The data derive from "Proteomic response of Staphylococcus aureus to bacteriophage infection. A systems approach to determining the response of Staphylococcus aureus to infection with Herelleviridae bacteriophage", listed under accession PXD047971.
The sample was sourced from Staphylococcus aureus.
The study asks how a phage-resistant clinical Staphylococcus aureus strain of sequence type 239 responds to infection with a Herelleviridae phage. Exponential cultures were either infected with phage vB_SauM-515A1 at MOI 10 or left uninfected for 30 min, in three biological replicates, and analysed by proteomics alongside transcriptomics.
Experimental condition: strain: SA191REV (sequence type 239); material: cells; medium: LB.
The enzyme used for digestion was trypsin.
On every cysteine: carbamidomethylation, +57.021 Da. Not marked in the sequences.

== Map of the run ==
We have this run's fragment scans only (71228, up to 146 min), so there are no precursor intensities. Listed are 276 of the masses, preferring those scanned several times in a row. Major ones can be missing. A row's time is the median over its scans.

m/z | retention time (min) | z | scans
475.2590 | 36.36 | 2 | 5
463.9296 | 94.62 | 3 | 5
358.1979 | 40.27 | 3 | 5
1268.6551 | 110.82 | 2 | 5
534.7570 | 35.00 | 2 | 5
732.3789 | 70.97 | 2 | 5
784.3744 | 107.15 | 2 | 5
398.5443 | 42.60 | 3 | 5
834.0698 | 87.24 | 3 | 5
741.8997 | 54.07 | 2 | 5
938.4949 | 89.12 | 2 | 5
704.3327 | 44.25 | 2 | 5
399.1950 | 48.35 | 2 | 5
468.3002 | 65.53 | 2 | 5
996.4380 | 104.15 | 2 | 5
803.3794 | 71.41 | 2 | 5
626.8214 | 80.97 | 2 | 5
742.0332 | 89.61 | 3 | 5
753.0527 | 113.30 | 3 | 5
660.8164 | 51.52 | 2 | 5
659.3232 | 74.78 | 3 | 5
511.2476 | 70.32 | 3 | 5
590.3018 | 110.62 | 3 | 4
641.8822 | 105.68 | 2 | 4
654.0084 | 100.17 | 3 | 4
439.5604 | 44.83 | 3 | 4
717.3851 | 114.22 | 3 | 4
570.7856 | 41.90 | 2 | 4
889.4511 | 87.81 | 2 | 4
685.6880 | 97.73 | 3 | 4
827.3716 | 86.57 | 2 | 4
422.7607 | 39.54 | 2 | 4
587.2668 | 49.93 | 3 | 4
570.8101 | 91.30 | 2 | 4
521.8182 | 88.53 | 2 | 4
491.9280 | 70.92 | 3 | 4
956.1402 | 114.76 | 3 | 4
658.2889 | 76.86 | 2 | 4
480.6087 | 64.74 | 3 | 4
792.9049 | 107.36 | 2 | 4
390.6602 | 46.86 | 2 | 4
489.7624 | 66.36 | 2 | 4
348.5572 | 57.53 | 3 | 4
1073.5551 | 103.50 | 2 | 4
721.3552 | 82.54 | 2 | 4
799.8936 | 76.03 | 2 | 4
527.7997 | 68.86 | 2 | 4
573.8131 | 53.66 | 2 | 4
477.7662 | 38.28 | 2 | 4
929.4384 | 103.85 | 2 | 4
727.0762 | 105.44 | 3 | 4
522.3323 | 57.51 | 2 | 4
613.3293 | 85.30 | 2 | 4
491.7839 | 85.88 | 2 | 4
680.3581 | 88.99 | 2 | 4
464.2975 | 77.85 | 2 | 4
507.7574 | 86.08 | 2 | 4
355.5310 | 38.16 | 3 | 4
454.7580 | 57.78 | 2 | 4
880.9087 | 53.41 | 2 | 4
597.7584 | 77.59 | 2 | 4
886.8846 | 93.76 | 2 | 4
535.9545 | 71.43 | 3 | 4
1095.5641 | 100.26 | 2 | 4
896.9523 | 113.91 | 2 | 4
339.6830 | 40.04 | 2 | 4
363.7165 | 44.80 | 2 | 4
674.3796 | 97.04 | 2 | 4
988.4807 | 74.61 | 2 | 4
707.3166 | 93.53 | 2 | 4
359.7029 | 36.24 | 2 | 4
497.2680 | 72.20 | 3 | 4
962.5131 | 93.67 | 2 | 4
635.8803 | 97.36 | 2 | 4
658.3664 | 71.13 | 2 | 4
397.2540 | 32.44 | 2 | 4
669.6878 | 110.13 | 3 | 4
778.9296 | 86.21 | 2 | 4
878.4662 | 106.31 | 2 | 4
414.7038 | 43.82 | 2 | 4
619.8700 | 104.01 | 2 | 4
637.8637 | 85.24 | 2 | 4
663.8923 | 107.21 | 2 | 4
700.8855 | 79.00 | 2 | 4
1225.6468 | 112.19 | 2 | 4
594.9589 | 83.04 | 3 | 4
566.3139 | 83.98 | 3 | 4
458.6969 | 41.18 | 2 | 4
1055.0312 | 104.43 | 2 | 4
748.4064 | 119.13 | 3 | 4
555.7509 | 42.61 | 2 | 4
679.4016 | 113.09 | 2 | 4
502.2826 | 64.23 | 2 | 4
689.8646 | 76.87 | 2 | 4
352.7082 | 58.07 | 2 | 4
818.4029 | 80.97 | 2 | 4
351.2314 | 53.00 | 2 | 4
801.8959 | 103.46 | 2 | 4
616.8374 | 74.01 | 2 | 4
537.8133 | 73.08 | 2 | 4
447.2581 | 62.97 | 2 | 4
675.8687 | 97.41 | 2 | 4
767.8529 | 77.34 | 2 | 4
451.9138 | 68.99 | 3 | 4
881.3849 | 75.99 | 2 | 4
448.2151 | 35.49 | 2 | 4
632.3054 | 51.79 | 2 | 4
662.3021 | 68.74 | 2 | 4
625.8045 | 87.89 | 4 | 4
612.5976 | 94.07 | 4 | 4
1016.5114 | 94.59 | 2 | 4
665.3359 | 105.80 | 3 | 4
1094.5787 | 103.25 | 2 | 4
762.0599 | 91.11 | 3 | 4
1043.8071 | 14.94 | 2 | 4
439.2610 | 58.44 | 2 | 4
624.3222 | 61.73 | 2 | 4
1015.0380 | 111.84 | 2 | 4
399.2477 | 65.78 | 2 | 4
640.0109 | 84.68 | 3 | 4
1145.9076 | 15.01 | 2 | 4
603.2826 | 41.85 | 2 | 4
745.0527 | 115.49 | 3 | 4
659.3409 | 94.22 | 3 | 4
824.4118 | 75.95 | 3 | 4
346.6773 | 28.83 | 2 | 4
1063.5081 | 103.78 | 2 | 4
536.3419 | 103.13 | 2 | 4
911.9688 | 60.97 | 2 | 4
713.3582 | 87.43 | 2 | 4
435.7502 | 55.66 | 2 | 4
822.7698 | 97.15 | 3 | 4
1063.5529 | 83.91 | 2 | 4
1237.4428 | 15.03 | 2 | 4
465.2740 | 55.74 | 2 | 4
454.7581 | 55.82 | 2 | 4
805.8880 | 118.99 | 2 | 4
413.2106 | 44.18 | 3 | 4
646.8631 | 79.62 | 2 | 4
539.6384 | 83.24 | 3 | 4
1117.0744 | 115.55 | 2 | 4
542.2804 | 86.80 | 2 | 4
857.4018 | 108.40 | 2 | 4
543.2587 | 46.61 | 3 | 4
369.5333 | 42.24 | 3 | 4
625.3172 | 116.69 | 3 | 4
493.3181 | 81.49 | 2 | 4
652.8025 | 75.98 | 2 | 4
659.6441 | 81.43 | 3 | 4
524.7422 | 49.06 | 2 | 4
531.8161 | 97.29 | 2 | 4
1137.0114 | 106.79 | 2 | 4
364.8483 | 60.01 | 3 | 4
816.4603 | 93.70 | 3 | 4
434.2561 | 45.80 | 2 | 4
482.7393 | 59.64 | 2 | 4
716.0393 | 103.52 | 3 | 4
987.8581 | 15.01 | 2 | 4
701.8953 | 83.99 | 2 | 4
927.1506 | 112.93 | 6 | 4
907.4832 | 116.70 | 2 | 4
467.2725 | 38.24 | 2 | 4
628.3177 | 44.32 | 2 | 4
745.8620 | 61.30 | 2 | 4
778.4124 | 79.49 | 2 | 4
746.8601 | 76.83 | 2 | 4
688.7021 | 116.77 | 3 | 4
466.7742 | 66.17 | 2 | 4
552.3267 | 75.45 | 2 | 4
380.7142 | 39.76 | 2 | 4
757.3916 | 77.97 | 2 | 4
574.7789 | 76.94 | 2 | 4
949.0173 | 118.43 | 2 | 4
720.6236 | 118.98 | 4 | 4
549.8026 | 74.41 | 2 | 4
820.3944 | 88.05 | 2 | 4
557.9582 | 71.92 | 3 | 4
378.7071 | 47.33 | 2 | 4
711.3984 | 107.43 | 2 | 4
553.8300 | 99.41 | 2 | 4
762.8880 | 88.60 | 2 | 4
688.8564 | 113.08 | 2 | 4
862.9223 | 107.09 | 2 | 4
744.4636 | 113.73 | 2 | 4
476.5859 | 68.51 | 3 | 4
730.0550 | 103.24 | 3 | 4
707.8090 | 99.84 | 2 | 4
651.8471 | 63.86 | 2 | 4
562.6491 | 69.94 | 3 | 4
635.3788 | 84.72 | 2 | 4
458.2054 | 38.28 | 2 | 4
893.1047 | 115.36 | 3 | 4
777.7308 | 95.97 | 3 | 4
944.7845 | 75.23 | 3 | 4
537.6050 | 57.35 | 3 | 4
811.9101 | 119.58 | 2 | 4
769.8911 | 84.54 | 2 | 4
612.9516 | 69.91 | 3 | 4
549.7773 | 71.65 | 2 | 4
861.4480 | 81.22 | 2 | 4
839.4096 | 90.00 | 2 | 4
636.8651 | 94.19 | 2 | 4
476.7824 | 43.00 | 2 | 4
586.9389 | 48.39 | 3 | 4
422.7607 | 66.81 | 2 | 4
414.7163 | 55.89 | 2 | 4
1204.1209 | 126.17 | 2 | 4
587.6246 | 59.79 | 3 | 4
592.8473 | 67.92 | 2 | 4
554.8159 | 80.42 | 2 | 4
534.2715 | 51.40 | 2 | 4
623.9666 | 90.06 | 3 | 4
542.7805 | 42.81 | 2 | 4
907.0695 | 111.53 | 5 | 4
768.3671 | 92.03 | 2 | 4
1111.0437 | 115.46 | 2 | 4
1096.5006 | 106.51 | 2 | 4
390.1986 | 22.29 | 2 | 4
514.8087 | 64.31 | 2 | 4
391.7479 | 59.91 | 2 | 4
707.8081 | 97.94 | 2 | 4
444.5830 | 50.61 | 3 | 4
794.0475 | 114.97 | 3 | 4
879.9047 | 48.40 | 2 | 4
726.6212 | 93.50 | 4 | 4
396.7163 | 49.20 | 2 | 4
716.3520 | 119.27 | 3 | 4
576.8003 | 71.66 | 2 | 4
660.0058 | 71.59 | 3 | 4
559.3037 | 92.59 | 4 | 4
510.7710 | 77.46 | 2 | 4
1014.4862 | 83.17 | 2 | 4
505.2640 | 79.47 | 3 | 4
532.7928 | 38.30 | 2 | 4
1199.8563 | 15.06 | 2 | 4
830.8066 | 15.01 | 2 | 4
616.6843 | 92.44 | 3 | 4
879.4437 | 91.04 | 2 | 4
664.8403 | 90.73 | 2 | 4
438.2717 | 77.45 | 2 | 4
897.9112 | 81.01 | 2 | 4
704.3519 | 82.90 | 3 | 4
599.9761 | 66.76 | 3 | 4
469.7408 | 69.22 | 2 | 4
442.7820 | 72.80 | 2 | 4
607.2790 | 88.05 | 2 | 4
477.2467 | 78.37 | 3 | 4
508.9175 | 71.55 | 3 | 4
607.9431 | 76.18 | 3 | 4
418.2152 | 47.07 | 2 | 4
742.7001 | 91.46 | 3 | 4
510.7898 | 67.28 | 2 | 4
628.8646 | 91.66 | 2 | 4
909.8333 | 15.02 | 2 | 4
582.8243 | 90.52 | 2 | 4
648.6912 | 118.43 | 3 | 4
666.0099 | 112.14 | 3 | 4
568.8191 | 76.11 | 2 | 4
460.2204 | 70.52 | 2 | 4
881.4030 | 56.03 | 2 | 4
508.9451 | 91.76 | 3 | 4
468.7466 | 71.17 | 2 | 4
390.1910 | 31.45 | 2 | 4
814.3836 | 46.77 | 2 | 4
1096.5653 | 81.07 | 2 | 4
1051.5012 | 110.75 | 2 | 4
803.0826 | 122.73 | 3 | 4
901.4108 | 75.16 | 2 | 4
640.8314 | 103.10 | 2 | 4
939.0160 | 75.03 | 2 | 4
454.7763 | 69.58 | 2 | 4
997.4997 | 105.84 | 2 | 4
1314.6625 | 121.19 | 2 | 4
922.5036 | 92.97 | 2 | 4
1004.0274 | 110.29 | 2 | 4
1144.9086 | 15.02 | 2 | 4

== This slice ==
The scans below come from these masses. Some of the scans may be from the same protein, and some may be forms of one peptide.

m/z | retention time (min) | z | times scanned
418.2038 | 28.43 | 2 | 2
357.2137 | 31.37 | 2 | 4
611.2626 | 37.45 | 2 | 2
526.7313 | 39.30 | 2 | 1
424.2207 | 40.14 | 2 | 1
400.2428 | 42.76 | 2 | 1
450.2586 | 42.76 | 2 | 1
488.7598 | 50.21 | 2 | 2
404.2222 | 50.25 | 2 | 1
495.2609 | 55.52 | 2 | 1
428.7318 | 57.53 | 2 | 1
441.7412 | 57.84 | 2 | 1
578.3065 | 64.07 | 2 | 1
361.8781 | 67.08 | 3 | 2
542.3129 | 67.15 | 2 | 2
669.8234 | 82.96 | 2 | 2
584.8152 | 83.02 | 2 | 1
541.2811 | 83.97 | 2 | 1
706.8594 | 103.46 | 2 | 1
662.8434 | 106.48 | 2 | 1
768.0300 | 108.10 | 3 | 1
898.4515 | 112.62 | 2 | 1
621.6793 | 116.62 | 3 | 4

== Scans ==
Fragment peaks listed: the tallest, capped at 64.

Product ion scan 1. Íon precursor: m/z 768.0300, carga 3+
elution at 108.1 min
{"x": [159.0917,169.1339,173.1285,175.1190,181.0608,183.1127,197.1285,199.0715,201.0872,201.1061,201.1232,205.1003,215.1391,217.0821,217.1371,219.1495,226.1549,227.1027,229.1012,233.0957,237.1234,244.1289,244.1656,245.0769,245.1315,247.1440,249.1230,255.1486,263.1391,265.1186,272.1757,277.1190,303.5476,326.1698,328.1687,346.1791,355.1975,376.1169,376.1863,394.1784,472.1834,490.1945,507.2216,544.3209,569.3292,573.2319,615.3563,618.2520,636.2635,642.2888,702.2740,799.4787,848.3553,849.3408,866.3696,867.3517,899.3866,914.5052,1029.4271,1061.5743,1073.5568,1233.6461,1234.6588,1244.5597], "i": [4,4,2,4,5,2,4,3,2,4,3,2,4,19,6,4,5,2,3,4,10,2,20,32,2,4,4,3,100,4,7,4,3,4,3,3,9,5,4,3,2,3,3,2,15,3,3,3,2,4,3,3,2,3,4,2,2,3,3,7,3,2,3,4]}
Rank 1: DEMLTMIEEHFEIDPVEPK (40%) / DEMLTMIEQHFEIDPVEPK selected as M+1 (30%) / none of these (30%)
More than one sequence is compatible with the scan.
From: GTP 3',8-cyclase (moaA, Q931G4) (or a close relative), if the peptide is right
Annotation (top candidate): b(2) at 245.0769; y(2) at 244.1656; a(2) at 217.0821; y(5) at 569.3292; y(3)-18 at 355.1975; b(3) at 376.1169; y(2)-18 at 226.1549; int. IDP at 326.1698; int. MLT at 346.1791; y(9) at 1073.5568; int. MLT-18 at 328.1687

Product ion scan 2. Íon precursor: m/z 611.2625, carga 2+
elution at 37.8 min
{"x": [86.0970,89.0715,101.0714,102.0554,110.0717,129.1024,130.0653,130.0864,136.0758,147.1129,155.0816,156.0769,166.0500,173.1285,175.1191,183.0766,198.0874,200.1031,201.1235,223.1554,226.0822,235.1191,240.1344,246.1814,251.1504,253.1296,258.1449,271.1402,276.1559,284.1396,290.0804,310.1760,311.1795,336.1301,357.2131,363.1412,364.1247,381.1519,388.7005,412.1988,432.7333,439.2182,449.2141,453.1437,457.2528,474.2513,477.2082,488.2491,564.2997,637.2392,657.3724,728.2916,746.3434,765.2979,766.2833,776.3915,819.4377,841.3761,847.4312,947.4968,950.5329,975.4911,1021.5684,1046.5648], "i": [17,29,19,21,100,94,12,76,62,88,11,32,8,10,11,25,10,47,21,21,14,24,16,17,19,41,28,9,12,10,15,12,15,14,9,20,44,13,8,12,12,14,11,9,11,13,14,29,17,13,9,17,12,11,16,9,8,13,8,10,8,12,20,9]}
Rank 1: QDHLCEYEK (99%)
From: Probable uridylyltransferase SAV2171 (SAV2171, Q99S95)
Annotation: immonium H at 110.0717; y(1)-18 at 129.1024; y(1) at 147.1129; y(1)-17 at 130.0864; immonium Y at 136.0758; b(3)-17 at 364.1247; y(2)-18 at 258.1449; int. HL-28 at 223.1554; immonium E at 102.0554; b(3)-18 at 363.1412; a(1) at 101.0714; int. HL at 251.1504; y(5) at 728.2916; immonium L/I at 86.0970; b(6)-17 at 766.2833; int. CE at 290.0804; b(4)-17 at 477.2082; b(2)-18 at 226.0822; y(3) at 439.2182; b(5)-17 at 637.2392; y(6) at 841.3761; b(3) at 381.1519; y(2) at 276.1559; b(6)-18 at 765.2979; int. CEY at 453.1437

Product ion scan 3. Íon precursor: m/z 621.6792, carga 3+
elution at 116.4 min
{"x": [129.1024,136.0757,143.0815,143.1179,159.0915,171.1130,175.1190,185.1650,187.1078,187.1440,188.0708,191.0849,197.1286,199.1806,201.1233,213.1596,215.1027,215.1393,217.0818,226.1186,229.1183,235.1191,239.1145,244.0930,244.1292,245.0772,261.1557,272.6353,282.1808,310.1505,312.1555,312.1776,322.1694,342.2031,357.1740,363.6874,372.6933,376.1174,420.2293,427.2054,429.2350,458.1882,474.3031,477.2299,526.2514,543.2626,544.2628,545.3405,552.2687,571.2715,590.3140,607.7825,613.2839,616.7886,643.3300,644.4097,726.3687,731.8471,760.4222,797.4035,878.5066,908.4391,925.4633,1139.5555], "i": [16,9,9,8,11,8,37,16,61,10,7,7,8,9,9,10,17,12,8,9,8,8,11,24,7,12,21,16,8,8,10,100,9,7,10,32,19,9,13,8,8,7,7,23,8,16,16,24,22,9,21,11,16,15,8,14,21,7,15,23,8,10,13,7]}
Rank 1: unassigned
Several fragments fit a peptide of similar m/z: HTAPHVTLMDEIDVQALWDHR, charge 4, m/z 621.81; its peaks: y(1) at 175.1190; b(2) at 239.1145; b(3) at 310.1505; y(2) at 312.1776; y(3) at 427.2054; b(5) at 544.2628; y(4) at 613.2839; b(6) at 643.3300; y(5) at 726.3687; y(6) at 797.4035; y(7) at 925.4633; y(9) at 1139.5555

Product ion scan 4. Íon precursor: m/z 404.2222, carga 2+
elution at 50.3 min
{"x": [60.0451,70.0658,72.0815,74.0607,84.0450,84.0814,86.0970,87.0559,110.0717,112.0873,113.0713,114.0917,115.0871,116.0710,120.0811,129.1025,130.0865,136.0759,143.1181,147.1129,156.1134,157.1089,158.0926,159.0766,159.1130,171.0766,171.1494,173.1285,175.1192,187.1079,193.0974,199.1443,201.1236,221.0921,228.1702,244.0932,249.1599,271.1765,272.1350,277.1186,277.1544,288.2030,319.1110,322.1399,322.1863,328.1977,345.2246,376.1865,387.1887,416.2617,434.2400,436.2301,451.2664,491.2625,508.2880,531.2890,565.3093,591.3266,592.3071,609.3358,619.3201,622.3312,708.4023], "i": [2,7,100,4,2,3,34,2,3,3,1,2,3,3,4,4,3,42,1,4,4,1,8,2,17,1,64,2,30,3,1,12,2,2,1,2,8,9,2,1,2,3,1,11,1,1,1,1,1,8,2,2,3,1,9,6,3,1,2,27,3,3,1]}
Rank 1: LYDAGLR (90%)
From: GTP 3',8-cyclase (moaA, Q931G4)
Annotation: immonium Y at 136.0759; immonium L/I at 86.0970; y(1) at 175.1192; y(2)-17 at 271.1765; y(4) at 416.2617; a(2) at 249.1599; y(1)-17 at 158.0926; y(5) at 531.2890; y(2) at 288.2030; immonium R-17 at 112.0873; b(2) at 277.1544; int. DAG at 244.0932; y(1)-18 at 157.1089; y(3)-17 at 328.1977; y(3) at 345.2246
Probable co-eluting peptide: VVTGYLR, charge 2, m/z 404.24; its peaks: b(2) at 199.1443; y(3) at 451.2664; y(4) at 508.2880; y(5) at 609.3358; y(6) at 708.4023

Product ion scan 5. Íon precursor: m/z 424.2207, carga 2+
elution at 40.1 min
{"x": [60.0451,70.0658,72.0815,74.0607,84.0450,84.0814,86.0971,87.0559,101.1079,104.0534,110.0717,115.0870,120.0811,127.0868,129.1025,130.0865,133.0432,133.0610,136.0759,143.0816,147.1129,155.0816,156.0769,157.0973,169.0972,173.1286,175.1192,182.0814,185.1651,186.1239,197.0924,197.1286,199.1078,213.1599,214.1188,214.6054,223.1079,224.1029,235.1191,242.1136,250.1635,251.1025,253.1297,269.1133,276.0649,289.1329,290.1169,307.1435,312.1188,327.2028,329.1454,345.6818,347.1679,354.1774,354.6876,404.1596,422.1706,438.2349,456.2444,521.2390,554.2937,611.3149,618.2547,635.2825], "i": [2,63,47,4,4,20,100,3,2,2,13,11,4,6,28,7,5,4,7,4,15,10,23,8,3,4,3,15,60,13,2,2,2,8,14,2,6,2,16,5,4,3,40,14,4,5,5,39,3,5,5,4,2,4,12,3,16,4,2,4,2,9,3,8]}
Rank 1: LVNVDCK (99%)
From: Probable uridylyltransferase SAV2171 (SAV2171, Q99S95)
Annotation: immonium L/I at 86.0971; a(2) at 185.1651; immonium V at 72.0815; y(2) at 307.1435; y(1)-18 at 129.1025; immonium K-17 at 84.0814; y(3) at 422.1706; y(1) at 147.1129; int. VN at 214.1188; int. VN-28 at 186.1239; b(2) at 213.1599; y(5) at 635.2825; y(1)-17 at 130.0865; immonium C(cam) at 133.0432; y(2)-17 at 290.1169; int. NVD at 329.1454; b(3) at 327.2028; y(2)-18 at 289.1329; y(4) at 521.2390; int. DC at 276.0649; immonium N at 87.0559; y(3)-18 at 404.1596; y(5)-17 at 618.2547; immonium K at 101.1079

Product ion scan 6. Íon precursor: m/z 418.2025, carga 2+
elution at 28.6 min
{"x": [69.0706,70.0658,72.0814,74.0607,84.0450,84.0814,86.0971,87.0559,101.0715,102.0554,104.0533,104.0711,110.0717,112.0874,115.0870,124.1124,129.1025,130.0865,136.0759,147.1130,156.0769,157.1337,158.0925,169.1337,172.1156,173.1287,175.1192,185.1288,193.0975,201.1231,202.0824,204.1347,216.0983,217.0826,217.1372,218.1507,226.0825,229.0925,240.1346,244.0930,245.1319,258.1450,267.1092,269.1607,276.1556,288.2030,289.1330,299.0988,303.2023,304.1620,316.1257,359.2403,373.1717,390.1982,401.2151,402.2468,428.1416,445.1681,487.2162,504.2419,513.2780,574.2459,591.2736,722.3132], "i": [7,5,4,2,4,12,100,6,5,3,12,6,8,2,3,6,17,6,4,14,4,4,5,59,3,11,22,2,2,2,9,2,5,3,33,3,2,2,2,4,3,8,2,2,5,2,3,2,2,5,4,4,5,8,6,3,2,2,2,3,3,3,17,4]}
Rank 1: IMSNNEK (99%)
From: Probable uridylyltransferase SAV2171 (SAV2171, Q99S95)
Annotation: immonium L/I at 86.0971; a(2) at 217.1372; y(1)-18 at 129.1025; y(5) at 591.2736; y(1) at 147.1130; immonium M at 104.0533; immonium K-17 at 84.0814; int. SN at 202.0824; y(3) at 390.1982; y(2)-18 at 258.1450; y(1)-17 at 130.0865; immonium N at 87.0559; y(2) at 276.1556; int. NE-28 at 216.0983; y(3)-17 at 373.1717; immonium E-18 at 84.0450; int. SNN at 316.1257; int. NE at 244.0930; y(6) at 722.3132; y(4) at 504.2419; b(2) at 245.1319; y(5)-17 at 574.2459; immonium E at 102.0554; int. NE-18 at 226.0825; int. NN at 229.0925; int. SNNE at 445.1681; y(4)-17 at 487.2162

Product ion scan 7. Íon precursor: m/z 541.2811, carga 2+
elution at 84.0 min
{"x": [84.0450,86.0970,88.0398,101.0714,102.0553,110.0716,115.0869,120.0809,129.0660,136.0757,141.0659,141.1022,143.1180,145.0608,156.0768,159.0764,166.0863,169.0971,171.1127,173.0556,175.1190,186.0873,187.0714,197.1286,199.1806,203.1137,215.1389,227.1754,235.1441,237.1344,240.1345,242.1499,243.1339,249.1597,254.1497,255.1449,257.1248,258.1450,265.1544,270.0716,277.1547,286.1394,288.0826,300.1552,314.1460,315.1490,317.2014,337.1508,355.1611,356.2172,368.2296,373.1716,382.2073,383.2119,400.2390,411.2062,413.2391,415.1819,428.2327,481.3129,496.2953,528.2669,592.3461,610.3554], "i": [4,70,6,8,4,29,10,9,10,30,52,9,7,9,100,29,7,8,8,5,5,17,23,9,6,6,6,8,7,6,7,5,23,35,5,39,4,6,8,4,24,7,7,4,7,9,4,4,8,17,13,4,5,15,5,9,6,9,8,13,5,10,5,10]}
Rank 1: no reliable match

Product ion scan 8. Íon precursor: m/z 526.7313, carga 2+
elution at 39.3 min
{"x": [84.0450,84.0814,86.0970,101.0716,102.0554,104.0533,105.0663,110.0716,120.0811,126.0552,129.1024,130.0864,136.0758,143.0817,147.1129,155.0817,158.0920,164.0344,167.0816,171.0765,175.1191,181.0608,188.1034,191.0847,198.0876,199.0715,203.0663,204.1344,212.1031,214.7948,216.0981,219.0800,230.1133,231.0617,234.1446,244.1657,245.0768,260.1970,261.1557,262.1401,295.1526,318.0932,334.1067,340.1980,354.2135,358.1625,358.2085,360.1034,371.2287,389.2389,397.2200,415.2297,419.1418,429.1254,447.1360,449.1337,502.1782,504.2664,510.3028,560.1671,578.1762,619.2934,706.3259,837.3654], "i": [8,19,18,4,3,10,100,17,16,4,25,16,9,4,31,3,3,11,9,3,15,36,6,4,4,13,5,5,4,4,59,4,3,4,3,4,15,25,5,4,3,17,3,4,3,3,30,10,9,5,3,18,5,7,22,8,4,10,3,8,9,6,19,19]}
Rank 1: SQMSDDEIK (99%)
From: Probable uridylyltransferase SAV2171 (SAV2171, Q99S95)
Annotation: b(2) at 216.0981; y(1) at 147.1129; y(2) at 260.1970; y(1)-18 at 129.1024; int. SDDE at 447.1360; immonium K-17 at 84.0814; y(6) at 706.3259; y(7) at 837.3654; immonium L/I at 86.0970; int. SDD at 318.0932; y(1)-17 at 130.0864; b(2)-17 at 199.0715; immonium M at 104.0533; y(4) at 504.2664; int. DDE at 360.1034; y(3)-18 at 371.2287; int. MSDD at 449.1337; immonium E-18 at 84.0450; y(5) at 619.2934; a(2) at 188.1034; y(3) at 389.2389; b(2)-18 at 198.0876; immonium Q at 101.0716; int. MSD at 334.1067; immonium E at 102.0554; int. DEI at 358.1625

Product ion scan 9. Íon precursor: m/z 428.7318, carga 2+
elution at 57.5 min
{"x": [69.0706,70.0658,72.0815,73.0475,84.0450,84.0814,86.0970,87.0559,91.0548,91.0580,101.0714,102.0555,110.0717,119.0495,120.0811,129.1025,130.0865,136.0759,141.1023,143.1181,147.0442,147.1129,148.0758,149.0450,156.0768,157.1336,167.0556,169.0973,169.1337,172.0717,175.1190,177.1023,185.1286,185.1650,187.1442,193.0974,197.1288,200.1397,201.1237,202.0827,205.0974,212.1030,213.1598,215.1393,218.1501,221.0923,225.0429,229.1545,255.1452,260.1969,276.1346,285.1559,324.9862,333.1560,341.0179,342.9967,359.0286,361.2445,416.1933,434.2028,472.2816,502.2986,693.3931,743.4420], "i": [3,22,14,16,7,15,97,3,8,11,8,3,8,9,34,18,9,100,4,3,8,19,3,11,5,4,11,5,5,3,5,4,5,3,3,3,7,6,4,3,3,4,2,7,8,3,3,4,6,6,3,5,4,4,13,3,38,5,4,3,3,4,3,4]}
Rank 1: YGFQTLK (95%)
From: General stress protein (QU38_11390, A0AA40JLV7)
Annotation: immonium Y at 136.0759; immonium L/I at 86.0970; immonium F at 120.0811; y(1) at 147.1129; y(1)-18 at 129.1025; immonium K-17 at 84.0814; y(1)-17 at 130.0865; immonium Q at 101.0714; int. TL at 215.1393; int. TL-18 at 197.1288; immonium Q-17 at 84.0450; y(2) at 260.1969; y(3) at 361.2445; int. GF-28 at 177.1023; int. GFQ at 333.1560; a(2) at 193.0974; int. FQ at 276.1346; int. GFQT at 434.2028; int. GF at 205.0974; b(2) at 221.0923; y(4)-17 at 472.2816; int. TL-28 at 187.1442; y(6) at 693.3931

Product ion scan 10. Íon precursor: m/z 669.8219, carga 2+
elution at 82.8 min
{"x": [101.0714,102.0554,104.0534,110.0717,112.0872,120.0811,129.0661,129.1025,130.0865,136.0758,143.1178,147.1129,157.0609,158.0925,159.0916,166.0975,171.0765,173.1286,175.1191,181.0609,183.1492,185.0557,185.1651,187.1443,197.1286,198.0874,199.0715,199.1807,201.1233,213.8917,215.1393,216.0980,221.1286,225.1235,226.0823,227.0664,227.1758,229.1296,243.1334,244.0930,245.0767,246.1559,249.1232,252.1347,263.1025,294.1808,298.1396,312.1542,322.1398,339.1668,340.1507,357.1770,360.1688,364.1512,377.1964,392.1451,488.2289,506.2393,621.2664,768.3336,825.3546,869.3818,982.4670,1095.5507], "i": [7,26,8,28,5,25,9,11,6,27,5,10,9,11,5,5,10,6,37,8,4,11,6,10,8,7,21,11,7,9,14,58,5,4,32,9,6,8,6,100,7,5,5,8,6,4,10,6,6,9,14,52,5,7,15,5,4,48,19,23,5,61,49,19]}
Rank 1: NELLTFDEMAR (99%)
From: GTP 3',8-cyclase (moaA, Q931G4)
Annotation: b(2) at 244.0930; y(7) at 869.3818; a(2) at 216.0980; b(3) at 357.1770; y(8) at 982.4670; y(4) at 506.2393; y(1) at 175.1191; b(2)-18 at 226.0823; immonium E at 102.0554; immonium F at 120.0811; y(6) at 768.3336; y(9) at 1095.5507; y(5) at 621.2664; y(3) at 377.1964; b(3)-17 at 340.1507; int. LT at 215.1393; int. LL-28 at 199.1807; y(1)-17 at 158.0925; int. LT-28 at 187.1443; b(3)-18 at 339.1668; b(2)-17 at 227.0664; int. LT-18 at 197.1286; immonium M at 104.0534; y(2)-17 at 229.1296; int. DE at 245.0767; int. TFD at 364.1512; int. EL at 243.1334; int. FD at 263.1025; int. LL at 227.1758; int. TF-28 at 221.1286; int. FDE at 392.1451; int. TF at 249.1232; y(2) at 246.1559; y(3)-17 at 360.1688; immonium R-17 at 112.0872; int. EL-18 at 225.1235; y(4)-18 at 488.2289

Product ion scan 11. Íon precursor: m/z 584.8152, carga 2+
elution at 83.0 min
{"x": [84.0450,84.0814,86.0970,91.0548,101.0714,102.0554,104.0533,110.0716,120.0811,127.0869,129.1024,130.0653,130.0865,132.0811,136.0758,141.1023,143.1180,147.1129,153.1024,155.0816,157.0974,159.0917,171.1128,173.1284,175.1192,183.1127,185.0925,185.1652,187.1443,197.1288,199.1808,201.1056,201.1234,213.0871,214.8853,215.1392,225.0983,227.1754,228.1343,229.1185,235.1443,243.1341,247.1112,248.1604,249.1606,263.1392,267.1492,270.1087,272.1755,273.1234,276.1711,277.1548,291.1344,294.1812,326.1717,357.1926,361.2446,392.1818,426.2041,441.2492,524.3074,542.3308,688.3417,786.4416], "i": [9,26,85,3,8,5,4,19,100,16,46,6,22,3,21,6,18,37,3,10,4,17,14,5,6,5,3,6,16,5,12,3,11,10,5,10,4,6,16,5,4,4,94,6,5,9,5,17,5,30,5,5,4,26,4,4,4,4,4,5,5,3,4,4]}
Rank 1: GPDLYVYLTK (99%)
From: DM13 domain-containing protein (ACR79_05695, Q83TG5)
Annotation: immonium L/I at 86.0970; y(1)-18 at 129.1024; y(1) at 147.1129; immonium K-17 at 84.0814; y(1)-17 at 130.0865; immonium Y at 136.0758; b(3) at 270.1087; a(2) at 127.0869; b(2) at 155.0816; y(2) at 248.1604; y(4) at 524.3074; y(3) at 361.2446; y(6) at 786.4416; int. PDL at 326.1717; int. YVY at 426.2041; int. DLY at 392.1818

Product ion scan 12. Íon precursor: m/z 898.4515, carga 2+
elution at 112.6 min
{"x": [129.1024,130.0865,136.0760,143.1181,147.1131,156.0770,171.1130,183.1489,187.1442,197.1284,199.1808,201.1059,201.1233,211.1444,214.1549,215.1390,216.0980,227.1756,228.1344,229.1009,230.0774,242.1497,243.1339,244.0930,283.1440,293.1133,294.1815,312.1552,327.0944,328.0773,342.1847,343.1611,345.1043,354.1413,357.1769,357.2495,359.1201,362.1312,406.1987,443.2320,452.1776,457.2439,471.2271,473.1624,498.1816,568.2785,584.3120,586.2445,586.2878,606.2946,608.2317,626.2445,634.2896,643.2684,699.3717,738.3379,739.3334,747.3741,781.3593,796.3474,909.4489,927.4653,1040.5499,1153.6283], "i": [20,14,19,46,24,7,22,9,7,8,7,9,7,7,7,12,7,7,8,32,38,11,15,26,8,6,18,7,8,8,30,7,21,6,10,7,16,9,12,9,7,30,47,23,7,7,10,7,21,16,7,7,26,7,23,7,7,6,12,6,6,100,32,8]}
Rank 1: GINDDQIIPMLEYFK (99%)
From: GTP 3',8-cyclase (moaA, Q931G4)
Annotation: y(7) at 927.4653; int. PMLE at 471.2271; a(2) at 143.1181; int. ND at 230.0774; int. PM at 229.1009; y(8) at 1040.5499; y(3) at 457.2439; int. IPM at 342.1847; int. PMLEY at 634.2896; int. DQ at 244.0930; y(1) at 147.1131; int. NDDQ at 473.1624; y(5) at 699.3717; b(2) at 171.1130; int. NDD at 345.1043; y(4) at 586.2878; y(1)-18 at 129.1024; immonium Y at 136.0760; y(2) at 294.1815; int. DDQ at 359.1201; int. LE at 243.1339; y(1)-17 at 130.0865; int. PMLEYF at 781.3593; int. LE-28 at 215.1390; int. LEY at 406.1987; int. QI at 242.1497; int. DQI at 357.1769; int. IP-28 at 183.1489; int. PM-28 at 201.1059; int. IN at 228.1344; y(9) at 1153.6283; int. II-28 at 199.1808; int. QI-28 at 214.1549; b(7)-17 at 739.3334; b(6)-17 at 626.2445; int. IP at 211.1444; b(7)-18 at 738.3379; b(6) at 643.2684; y(4)-18 at 568.2785; b(5)-17 at 498.1816; int. DQ-28 at 216.0980; int. II at 227.1756; int. IND at 343.1611; y(7)-18 at 909.4489; int. EY at 293.1133; y(12)-18^2 at 747.3741

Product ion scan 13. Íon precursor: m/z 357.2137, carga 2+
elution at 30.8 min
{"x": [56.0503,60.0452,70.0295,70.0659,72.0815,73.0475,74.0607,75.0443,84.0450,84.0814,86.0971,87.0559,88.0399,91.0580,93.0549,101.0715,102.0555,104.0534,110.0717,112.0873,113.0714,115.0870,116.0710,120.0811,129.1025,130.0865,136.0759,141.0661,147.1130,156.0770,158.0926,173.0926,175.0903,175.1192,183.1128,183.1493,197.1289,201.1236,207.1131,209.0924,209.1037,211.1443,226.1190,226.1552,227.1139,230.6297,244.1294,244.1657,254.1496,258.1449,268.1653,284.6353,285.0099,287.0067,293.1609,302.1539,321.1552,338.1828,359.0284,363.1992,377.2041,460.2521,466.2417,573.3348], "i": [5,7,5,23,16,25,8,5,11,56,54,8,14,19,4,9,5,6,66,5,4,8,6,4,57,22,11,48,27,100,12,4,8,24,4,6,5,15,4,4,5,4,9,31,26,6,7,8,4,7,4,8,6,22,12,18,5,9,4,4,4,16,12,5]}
Rank 1: unknown

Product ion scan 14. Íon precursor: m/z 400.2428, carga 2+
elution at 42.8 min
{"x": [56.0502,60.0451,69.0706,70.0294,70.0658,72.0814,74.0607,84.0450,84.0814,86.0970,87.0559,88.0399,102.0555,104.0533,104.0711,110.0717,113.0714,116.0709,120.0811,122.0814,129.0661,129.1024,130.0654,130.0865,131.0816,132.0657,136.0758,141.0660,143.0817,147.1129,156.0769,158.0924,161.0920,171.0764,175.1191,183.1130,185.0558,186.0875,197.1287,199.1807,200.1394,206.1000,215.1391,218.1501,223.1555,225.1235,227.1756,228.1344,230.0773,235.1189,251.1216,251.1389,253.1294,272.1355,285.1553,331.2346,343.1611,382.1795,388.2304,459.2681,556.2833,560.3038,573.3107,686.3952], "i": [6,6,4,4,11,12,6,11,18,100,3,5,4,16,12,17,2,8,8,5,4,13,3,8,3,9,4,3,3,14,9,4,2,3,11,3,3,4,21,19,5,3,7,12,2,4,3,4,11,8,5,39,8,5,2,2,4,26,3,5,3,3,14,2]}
Rank 1: ILNAVNR (40%) / IINAVNR (40%) / none of these (20%)
Leucine and isoleucine cannot be told apart here.
From: Probable uridylyltransferase SAV2171 (SAV2171, Q99S95), if the peptide is right
Annotation (top candidate): immonium L/I at 86.0970; a(2) at 199.1807; y(5) at 573.3107; immonium V at 72.0814; y(1) at 175.1191; y(2)-17 at 272.1355; y(4) at 459.2681; y(1)-17 at 158.0924; b(2) at 227.1756; immonium N at 87.0559; y(5)-17 at 556.2833; y(3) at 388.2304; int. NAV at 285.1553; y(6) at 686.3952

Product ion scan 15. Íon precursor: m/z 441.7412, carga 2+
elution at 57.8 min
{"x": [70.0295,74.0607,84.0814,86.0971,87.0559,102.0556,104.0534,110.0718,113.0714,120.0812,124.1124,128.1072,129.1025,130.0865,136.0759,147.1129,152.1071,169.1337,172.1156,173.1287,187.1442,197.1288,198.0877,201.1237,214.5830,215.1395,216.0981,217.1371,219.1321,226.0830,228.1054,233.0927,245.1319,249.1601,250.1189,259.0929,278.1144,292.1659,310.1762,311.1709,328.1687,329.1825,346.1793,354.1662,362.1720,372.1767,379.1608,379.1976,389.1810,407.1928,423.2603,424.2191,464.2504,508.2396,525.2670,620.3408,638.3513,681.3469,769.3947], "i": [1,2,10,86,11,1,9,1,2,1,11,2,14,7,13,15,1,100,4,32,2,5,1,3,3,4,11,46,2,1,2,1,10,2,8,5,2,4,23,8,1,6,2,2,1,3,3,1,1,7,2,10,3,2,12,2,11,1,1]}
Rank 1: LMLTNYK (99%)
From: DM13 domain-containing protein (ACR79_05695, Q83TG5)
Annotation: immonium L/I at 86.0971; a(2) at 217.1371; y(2) at 310.1762; y(1) at 147.1129; y(1)-18 at 129.1025; immonium Y at 136.0759; y(4) at 525.2670; y(5) at 638.3513; immonium N at 87.0559; int. TN at 216.0981; y(3) at 424.2191; immonium K-17 at 84.0814; b(2) at 245.1319; immonium M at 104.0534; int. NY-28 at 250.1189; int. LTN-18 at 311.1709; y(1)-17 at 130.0865; y(3)-17 at 407.1928; int. LTN at 329.1825; int. LT-18 at 197.1288; int. LT at 215.1395; y(2)-18 at 292.1659; int. TNY at 379.1608; y(4)-17 at 508.2396; y(5)-18 at 620.3408; int. NY at 278.1144; int. MLT at 346.1793; int. LT-28 at 187.1442; immonium T at 74.0607; int. TN-18 at 198.0877; y(6) at 769.3947; int. MLT-18 at 328.1687

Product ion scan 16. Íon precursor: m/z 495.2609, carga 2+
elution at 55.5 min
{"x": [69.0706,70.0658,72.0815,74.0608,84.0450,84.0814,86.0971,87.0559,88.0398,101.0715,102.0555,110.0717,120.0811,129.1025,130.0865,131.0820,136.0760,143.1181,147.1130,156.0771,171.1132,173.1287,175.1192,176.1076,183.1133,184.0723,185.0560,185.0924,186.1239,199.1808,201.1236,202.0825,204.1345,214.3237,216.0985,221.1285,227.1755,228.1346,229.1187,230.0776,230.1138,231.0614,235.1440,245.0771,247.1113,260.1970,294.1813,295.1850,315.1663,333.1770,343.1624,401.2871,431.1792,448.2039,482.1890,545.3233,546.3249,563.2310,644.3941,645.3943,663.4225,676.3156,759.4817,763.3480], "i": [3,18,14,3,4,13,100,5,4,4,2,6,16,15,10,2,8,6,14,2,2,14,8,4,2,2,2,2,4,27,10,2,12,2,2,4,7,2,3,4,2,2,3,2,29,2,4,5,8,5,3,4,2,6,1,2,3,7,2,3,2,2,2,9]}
Rank 1: ILSIDDEGK (99%)
From: General stress protein (QU38_11390, A0AA40JLV7)
Annotation: immonium L/I at 86.0971; a(2) at 199.1808; y(1)-18 at 129.1025; int. LS-28 at 173.1287; y(1) at 147.1130; immonium K-17 at 84.0814; y(2) at 204.1345; int. LS at 201.1236; y(1)-17 at 130.0865; y(7) at 763.3480; y(3)-18 at 315.1663; y(5) at 563.2310; b(2) at 227.1755; y(4) at 448.2039; y(3) at 333.1770; immonium E-18 at 84.0450; immonium D at 88.0398; y(2)-18 at 186.1239; int. ID at 229.1187; y(6) at 676.3156; int. DD at 231.0614; int. DE at 245.0771; immonium E at 102.0555; int. LS-18 at 183.1133; y(4)-17 at 431.1792

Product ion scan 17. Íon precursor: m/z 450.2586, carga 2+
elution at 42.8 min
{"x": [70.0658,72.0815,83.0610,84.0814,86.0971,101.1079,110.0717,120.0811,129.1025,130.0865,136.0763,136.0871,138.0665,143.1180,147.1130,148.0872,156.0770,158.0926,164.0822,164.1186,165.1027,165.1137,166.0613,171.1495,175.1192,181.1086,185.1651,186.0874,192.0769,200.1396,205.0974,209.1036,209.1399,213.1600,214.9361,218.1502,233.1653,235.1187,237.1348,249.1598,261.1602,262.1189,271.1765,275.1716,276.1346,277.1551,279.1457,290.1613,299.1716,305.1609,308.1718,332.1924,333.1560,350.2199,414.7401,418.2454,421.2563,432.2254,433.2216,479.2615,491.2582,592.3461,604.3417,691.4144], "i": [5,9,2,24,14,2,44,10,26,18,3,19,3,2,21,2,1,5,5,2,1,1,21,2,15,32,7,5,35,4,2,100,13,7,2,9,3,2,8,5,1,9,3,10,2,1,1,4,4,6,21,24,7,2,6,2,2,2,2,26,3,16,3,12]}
Rank 1: AHVIFGGAK (99%)
From: DM13 domain-containing protein (ACR79_05695, Q83TG5)
Annotation: b(2) at 209.1036; immonium H at 110.0717; a(2) at 181.1086; y(1)-18 at 129.1025; y(5) at 479.2615; y(4) at 332.1924; immonium K-17 at 84.0814; y(1) at 147.1130; b(3) at 308.1718; y(1)-17 at 130.0865; y(6) at 592.3461; immonium L/I at 86.0971; int. HV-28 at 209.1399; y(7) at 691.4144; immonium F at 120.0811; y(3) at 275.1716; y(2) at 218.1502; immonium V at 72.0815; int. FGG at 262.1189; int. HV at 237.1348; int. FGGA at 333.1560; int. VI-28 at 185.1651; int. VI at 213.1600; y(8)^2 at 414.7401; int. GGA at 186.0874; y(2)-18 at 200.1396; b(3)-18 at 290.1613; int. IF-28 at 233.1653; b(4) at 421.2563; int. HVI at 350.2199; immonium K at 101.1079; int. FG at 205.0974; int. IF at 261.1602

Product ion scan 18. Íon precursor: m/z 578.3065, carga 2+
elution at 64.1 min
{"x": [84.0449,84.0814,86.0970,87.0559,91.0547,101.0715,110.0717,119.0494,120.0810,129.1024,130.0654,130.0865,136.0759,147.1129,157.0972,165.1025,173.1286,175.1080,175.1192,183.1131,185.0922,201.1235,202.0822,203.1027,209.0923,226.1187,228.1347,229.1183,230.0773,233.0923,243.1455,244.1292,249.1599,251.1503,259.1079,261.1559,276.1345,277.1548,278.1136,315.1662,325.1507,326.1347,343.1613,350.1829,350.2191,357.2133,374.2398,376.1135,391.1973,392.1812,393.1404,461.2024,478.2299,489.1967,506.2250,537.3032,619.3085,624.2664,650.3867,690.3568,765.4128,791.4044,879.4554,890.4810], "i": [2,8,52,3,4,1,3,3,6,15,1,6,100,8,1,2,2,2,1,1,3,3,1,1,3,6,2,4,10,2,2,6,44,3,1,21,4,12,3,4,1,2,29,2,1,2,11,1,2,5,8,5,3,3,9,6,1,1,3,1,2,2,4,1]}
Rank 1: LYNDLYINK (99%)
From: Probable uridylyltransferase SAV2171 (SAV2171, Q99S95)
Annotation: immonium Y at 136.0759; immonium L/I at 86.0970; a(2) at 249.1599; int. NDL at 343.1613; y(2) at 261.1559; y(1)-18 at 129.1024; b(2) at 277.1548; y(3) at 374.2398; int. ND at 230.0773; b(4) at 506.2250; y(1) at 147.1129; int. YND at 393.1404; immonium K-17 at 84.0814; y(1)-17 at 130.0865; y(4) at 537.3032; y(2)-17 at 244.1292; int. DLY at 392.1812; y(7) at 879.4554; int. DL at 229.1183; int. YN at 278.1136; y(5) at 650.3867; b(4)-17 at 489.1967; a(4) at 478.2299; int. DL-28 at 201.1235; immonium N at 87.0559; int. IN at 228.1347; y(6) at 765.4128; y(2)-18 at 243.1455; b(3) at 391.1973; y(3)-17 at 357.2133; int. ND-28 at 202.0822; b(5) at 619.3085

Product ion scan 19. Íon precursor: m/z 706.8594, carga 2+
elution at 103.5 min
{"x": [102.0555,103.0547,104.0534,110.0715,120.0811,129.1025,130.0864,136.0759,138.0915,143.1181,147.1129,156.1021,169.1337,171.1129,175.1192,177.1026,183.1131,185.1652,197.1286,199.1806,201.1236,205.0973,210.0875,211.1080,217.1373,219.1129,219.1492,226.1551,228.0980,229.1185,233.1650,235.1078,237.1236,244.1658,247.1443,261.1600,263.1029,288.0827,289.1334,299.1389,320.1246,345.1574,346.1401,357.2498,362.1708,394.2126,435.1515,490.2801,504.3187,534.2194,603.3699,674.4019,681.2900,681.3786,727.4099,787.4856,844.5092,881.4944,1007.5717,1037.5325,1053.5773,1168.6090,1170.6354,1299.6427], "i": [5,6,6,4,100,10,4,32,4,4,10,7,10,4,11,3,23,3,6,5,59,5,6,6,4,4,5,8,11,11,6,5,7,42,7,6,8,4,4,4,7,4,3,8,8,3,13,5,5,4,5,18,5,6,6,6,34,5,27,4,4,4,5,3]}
Rank 1: EVFGDDFVFLPK (99%)
From: GTP 3',8-cyclase (moaA, Q931G4)
Annotation: immonium F at 120.0811; a(2) at 201.1236; y(2) at 244.1658; int. FGDD at 435.1515; b(2) at 229.1185; y(1)-18 at 129.1025; y(1) at 147.1129; int. DFV at 362.1708; y(3) at 357.2498; y(2)-18 at 226.1551; int. FGD at 320.1246; b(2)-18 at 211.1080; a(1) at 102.0555; y(4) at 504.3187; y(1)-17 at 130.0864; y(9) at 1037.5325; int. GDD at 288.0827; int. FVF at 394.2126

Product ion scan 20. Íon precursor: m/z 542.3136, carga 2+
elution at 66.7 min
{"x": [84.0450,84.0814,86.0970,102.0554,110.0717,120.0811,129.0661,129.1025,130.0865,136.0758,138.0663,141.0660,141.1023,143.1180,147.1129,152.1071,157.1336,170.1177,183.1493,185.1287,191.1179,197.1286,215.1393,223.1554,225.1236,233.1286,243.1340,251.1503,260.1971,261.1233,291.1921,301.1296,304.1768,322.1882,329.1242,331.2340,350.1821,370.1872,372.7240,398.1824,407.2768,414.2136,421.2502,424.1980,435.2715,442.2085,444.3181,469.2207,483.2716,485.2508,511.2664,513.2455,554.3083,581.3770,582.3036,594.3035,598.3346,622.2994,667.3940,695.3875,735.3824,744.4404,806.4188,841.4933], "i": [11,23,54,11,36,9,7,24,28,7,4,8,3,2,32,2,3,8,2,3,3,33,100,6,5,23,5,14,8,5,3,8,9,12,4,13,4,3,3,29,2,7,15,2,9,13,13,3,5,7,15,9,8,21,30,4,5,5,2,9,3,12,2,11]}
Rank 1: ELPYHLAIK (99%)
From: Probable uridylyltransferase SAV2171 (SAV2171, Q99S95)
Annotation: a(2) at 215.1393; immonium L/I at 86.0970; immonium H at 110.0717; y(1) at 147.1129; int. PYHLA at 582.3036; int. PYH at 398.1824; y(1)-17 at 130.0865; y(1)-18 at 129.1025; immonium K-17 at 84.0814; int. PY-28 at 233.1286; y(5) at 581.3770; y(7)^2 at 421.2502; int. LPYH at 511.2664; int. HL at 251.1503; y(4) at 444.3181; y(3) at 331.2340; int. HLA at 322.1882; y(6) at 744.4404; immonium E-18 at 84.0450; a(1) at 102.0554; y(7) at 841.4933; int. PYHLAI at 695.3875; int. HLAI at 435.2715; int. YH at 301.1296; y(2) at 260.1971; int. YHLA at 485.2508; int. YHL at 414.2136; immonium Y at 136.0758; int. HL-28 at 223.1554; b(5)-18 at 622.2994; b(2) at 243.1340; int. PY at 261.1233; b(2)-18 at 225.1236; b(6)-18 at 735.3824; y(5)^2 at 291.1921; y(6)^2 at 372.7240; int. LA at 185.1287; int. LA-28 at 157.1336; b(7)-18 at 806.4188

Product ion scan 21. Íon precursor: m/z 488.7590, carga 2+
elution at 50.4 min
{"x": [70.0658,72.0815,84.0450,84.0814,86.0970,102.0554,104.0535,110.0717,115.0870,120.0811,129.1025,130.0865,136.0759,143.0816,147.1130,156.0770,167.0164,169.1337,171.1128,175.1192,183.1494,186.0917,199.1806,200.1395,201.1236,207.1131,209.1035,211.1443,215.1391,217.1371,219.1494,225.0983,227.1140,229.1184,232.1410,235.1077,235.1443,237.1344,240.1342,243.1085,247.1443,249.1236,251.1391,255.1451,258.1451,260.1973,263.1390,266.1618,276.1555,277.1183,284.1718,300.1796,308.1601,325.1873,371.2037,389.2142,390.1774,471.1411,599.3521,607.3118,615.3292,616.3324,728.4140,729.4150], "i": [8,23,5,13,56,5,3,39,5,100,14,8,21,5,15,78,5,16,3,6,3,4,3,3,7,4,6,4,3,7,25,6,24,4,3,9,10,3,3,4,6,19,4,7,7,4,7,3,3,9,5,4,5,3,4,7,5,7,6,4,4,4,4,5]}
Rank 1: FETPINQK (95%)
From: Processive diacylglycerol beta-glucosyltransferase (ugtP, Q99V75)
Annotation: immonium F at 120.0811; immonium L/I at 86.0970; a(2) at 249.1236; y(1) at 147.1130; y(1)-18 at 129.1025; immonium K-17 at 84.0814; b(2) at 277.1183; immonium P at 70.0658; y(1)-17 at 130.0865; y(3) at 389.2142; y(2)-17 at 258.1451; y(5) at 599.3521; immonium E-18 at 84.0450; immonium E at 102.0554; y(5)^2 at 300.1796; y(3)-18 at 371.2037; int. PIN at 325.1873

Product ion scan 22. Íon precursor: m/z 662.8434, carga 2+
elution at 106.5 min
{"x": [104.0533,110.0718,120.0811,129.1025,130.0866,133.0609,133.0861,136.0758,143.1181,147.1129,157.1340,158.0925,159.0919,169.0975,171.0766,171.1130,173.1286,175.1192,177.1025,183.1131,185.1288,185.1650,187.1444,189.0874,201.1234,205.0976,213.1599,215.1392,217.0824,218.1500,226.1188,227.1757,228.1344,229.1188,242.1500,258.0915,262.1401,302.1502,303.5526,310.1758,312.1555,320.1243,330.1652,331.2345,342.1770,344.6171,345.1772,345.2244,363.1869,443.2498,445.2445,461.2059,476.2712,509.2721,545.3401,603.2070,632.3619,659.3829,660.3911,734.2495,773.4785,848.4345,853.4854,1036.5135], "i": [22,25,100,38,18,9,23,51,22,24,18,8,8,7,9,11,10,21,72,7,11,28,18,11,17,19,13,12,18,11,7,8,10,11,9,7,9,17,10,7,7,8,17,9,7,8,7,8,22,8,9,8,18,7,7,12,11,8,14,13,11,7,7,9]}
Rank 1: GFDTMITDILAK (99%)
From: Processive diacylglycerol beta-glucosyltransferase (ugtP, Q99V75)
Annotation: immonium F at 120.0811; a(2) at 177.1025; y(1)-18 at 129.1025; y(1) at 147.1129; immonium M at 104.0533; b(2) at 205.0976; y(1)-17 at 130.0866; int. ITD at 330.1652; y(2)-17 at 201.1234; y(6) at 660.3911; y(2) at 218.1500; y(7) at 773.4785; y(3) at 331.2345; b(3) at 320.1243; int. DTMI at 461.2059; int. ITDI at 443.2498; int. ITD-18 at 312.1555
Probable co-eluting peptide: VLNGLGIALVSTSEGVITDK, charge 3, m/z 662.71; its peaks: b(2) at 213.1599; y(2) at 262.1401; y(3) at 363.1869; y(4) at 476.2712; y(6) at 632.3619; y(8) at 848.4345; y(10) at 1036.5135

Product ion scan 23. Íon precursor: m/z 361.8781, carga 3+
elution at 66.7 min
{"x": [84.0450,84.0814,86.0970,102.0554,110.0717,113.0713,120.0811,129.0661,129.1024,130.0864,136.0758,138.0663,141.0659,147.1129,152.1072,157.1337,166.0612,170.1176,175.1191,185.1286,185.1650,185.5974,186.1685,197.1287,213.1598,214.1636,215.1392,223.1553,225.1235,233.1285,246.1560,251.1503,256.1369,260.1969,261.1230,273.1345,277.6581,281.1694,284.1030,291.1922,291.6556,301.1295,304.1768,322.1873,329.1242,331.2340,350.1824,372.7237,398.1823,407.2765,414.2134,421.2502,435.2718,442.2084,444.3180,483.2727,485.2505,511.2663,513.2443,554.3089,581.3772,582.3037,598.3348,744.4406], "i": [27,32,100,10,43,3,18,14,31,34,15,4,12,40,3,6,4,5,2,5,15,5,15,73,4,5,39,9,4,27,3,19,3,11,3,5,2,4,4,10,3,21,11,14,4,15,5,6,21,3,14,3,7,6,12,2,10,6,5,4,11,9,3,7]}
Same neutral mass as scan 20, in a different charge state and at about the same time. Recurring here: that scan's y(2), y(3), y(4), y(5), y(5)^2, y(6), y(6)^2 and y(7)^2.
Rank 1: ELPYHLAIK (99%)
From: Probable uridylyltransferase SAV2171 (SAV2171, Q99S95)
Annotation: immonium L/I at 86.0970; immonium H at 110.0717; y(1) at 147.1129; a(2) at 215.1392; y(1)-17 at 130.0864; immonium K-17 at 84.0814; y(1)-18 at 129.1024; int. PY-28 at 233.1285; immonium E-18 at 84.0450; int. PYH at 398.1823; int. YH at 301.1295; int. HL at 251.1503; immonium Y at 136.0758; y(3) at 331.2340; int. YHL at 414.2134; int. HLA at 322.1873; y(4) at 444.3180; y(2) at 260.1969; y(5) at 581.3772; y(5)^2 at 291.1922; int. YHLA at 485.2505; a(1) at 102.0554; int. PYHLA at 582.3037; int. HL-28 at 223.1553; int. HLAI at 435.2718; y(6) at 744.4406; int. LPYH at 511.2663; int. LA-28 at 157.1337; y(6)^2 at 372.7237; int. LA at 185.1286; int. YH-28 at 273.1345; y(7)^3 at 281.1694; b(2)-18 at 225.1235; y(7)^2 at 421.2502; int. PY at 261.1230

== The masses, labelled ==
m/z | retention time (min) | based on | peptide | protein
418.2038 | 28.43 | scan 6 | IMSNNEK | SAV2171
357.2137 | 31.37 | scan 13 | unassigned | -
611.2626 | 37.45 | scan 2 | QDHLCEYEK | SAV2171
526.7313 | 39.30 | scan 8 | SQMSDDEIK | SAV2171
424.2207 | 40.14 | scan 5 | LVNVDCK | SAV2171
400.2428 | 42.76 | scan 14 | ILNAVNR (only a guess) | SAV2171, if the peptide is right
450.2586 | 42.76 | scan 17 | AHVIFGGAK | DM13 domain-containing protein (Q83TG5)
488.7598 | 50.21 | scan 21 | FETPINQK | ugtP
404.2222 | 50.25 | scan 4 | LYDAGLR | moaA
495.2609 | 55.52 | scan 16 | ILSIDDEGK | General stress protein (A0AA40JLV7)
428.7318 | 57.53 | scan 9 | YGFQTLK | General stress protein (A0AA40JLV7)
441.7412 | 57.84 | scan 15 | LMLTNYK | DM13 domain-containing protein (Q83TG5)
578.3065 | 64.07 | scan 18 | LYNDLYINK | SAV2171
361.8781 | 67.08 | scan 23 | ELPYHLAIK | SAV2171
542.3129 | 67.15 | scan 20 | ELPYHLAIK | SAV2171
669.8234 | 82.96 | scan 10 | NELLTFDEMAR | moaA
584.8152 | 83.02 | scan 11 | GPDLYVYLTK | DM13 domain-containing protein (Q83TG5)
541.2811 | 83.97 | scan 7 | unassigned | -
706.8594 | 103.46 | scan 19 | EVFGDDFVFLPK | moaA
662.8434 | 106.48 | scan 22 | GFDTMITDILAK | ugtP
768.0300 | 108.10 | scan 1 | DEMLTMIEEHFEIDPVEPK (only a guess) | moaA (or a close relative), if the peptide is right
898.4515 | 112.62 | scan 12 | GINDDQIIPMLEYFK | moaA
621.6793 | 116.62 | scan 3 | unassigned | -

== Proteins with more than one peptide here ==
- Scans 2, 5, 6, 8, 18, 20 and 23: 6 peptides of Probable uridylyltransferase SAV2171 (SAV2171, Q99S95). These scans cover residues 12-27, 45-53, 71-79, 273-279 and 318-326 of its 395 residues. Scan 14 may belong here too.
- Scans 4, 10, 12 and 19: 4 peptides of GTP 3',8-cyclase (moaA, Q931G4). These scans cover residues 35-57, 115-121 and 171-185 of its 340 residues. Scan 1 may belong here too.
- Scans 9 and 16: 2 peptides of General stress protein (QU38_11390, A0AA40JLV7). These scans cover residues 61-69 and 102-108 of its 125 residues.
- Scans 11, 15 and 17: 3 peptides of DM13 domain-containing protein (ACR79_05695, Q83TG5). These scans cover residues 75-81, 85-94 and 136-144 of its 146 residues.
- Scans 21 and 22: 2 peptides of Processive diacylglycerol beta-glucosyltransferase (ugtP, Q99V75). These scans cover residues 183-190 and 217-228 of its 391 residues.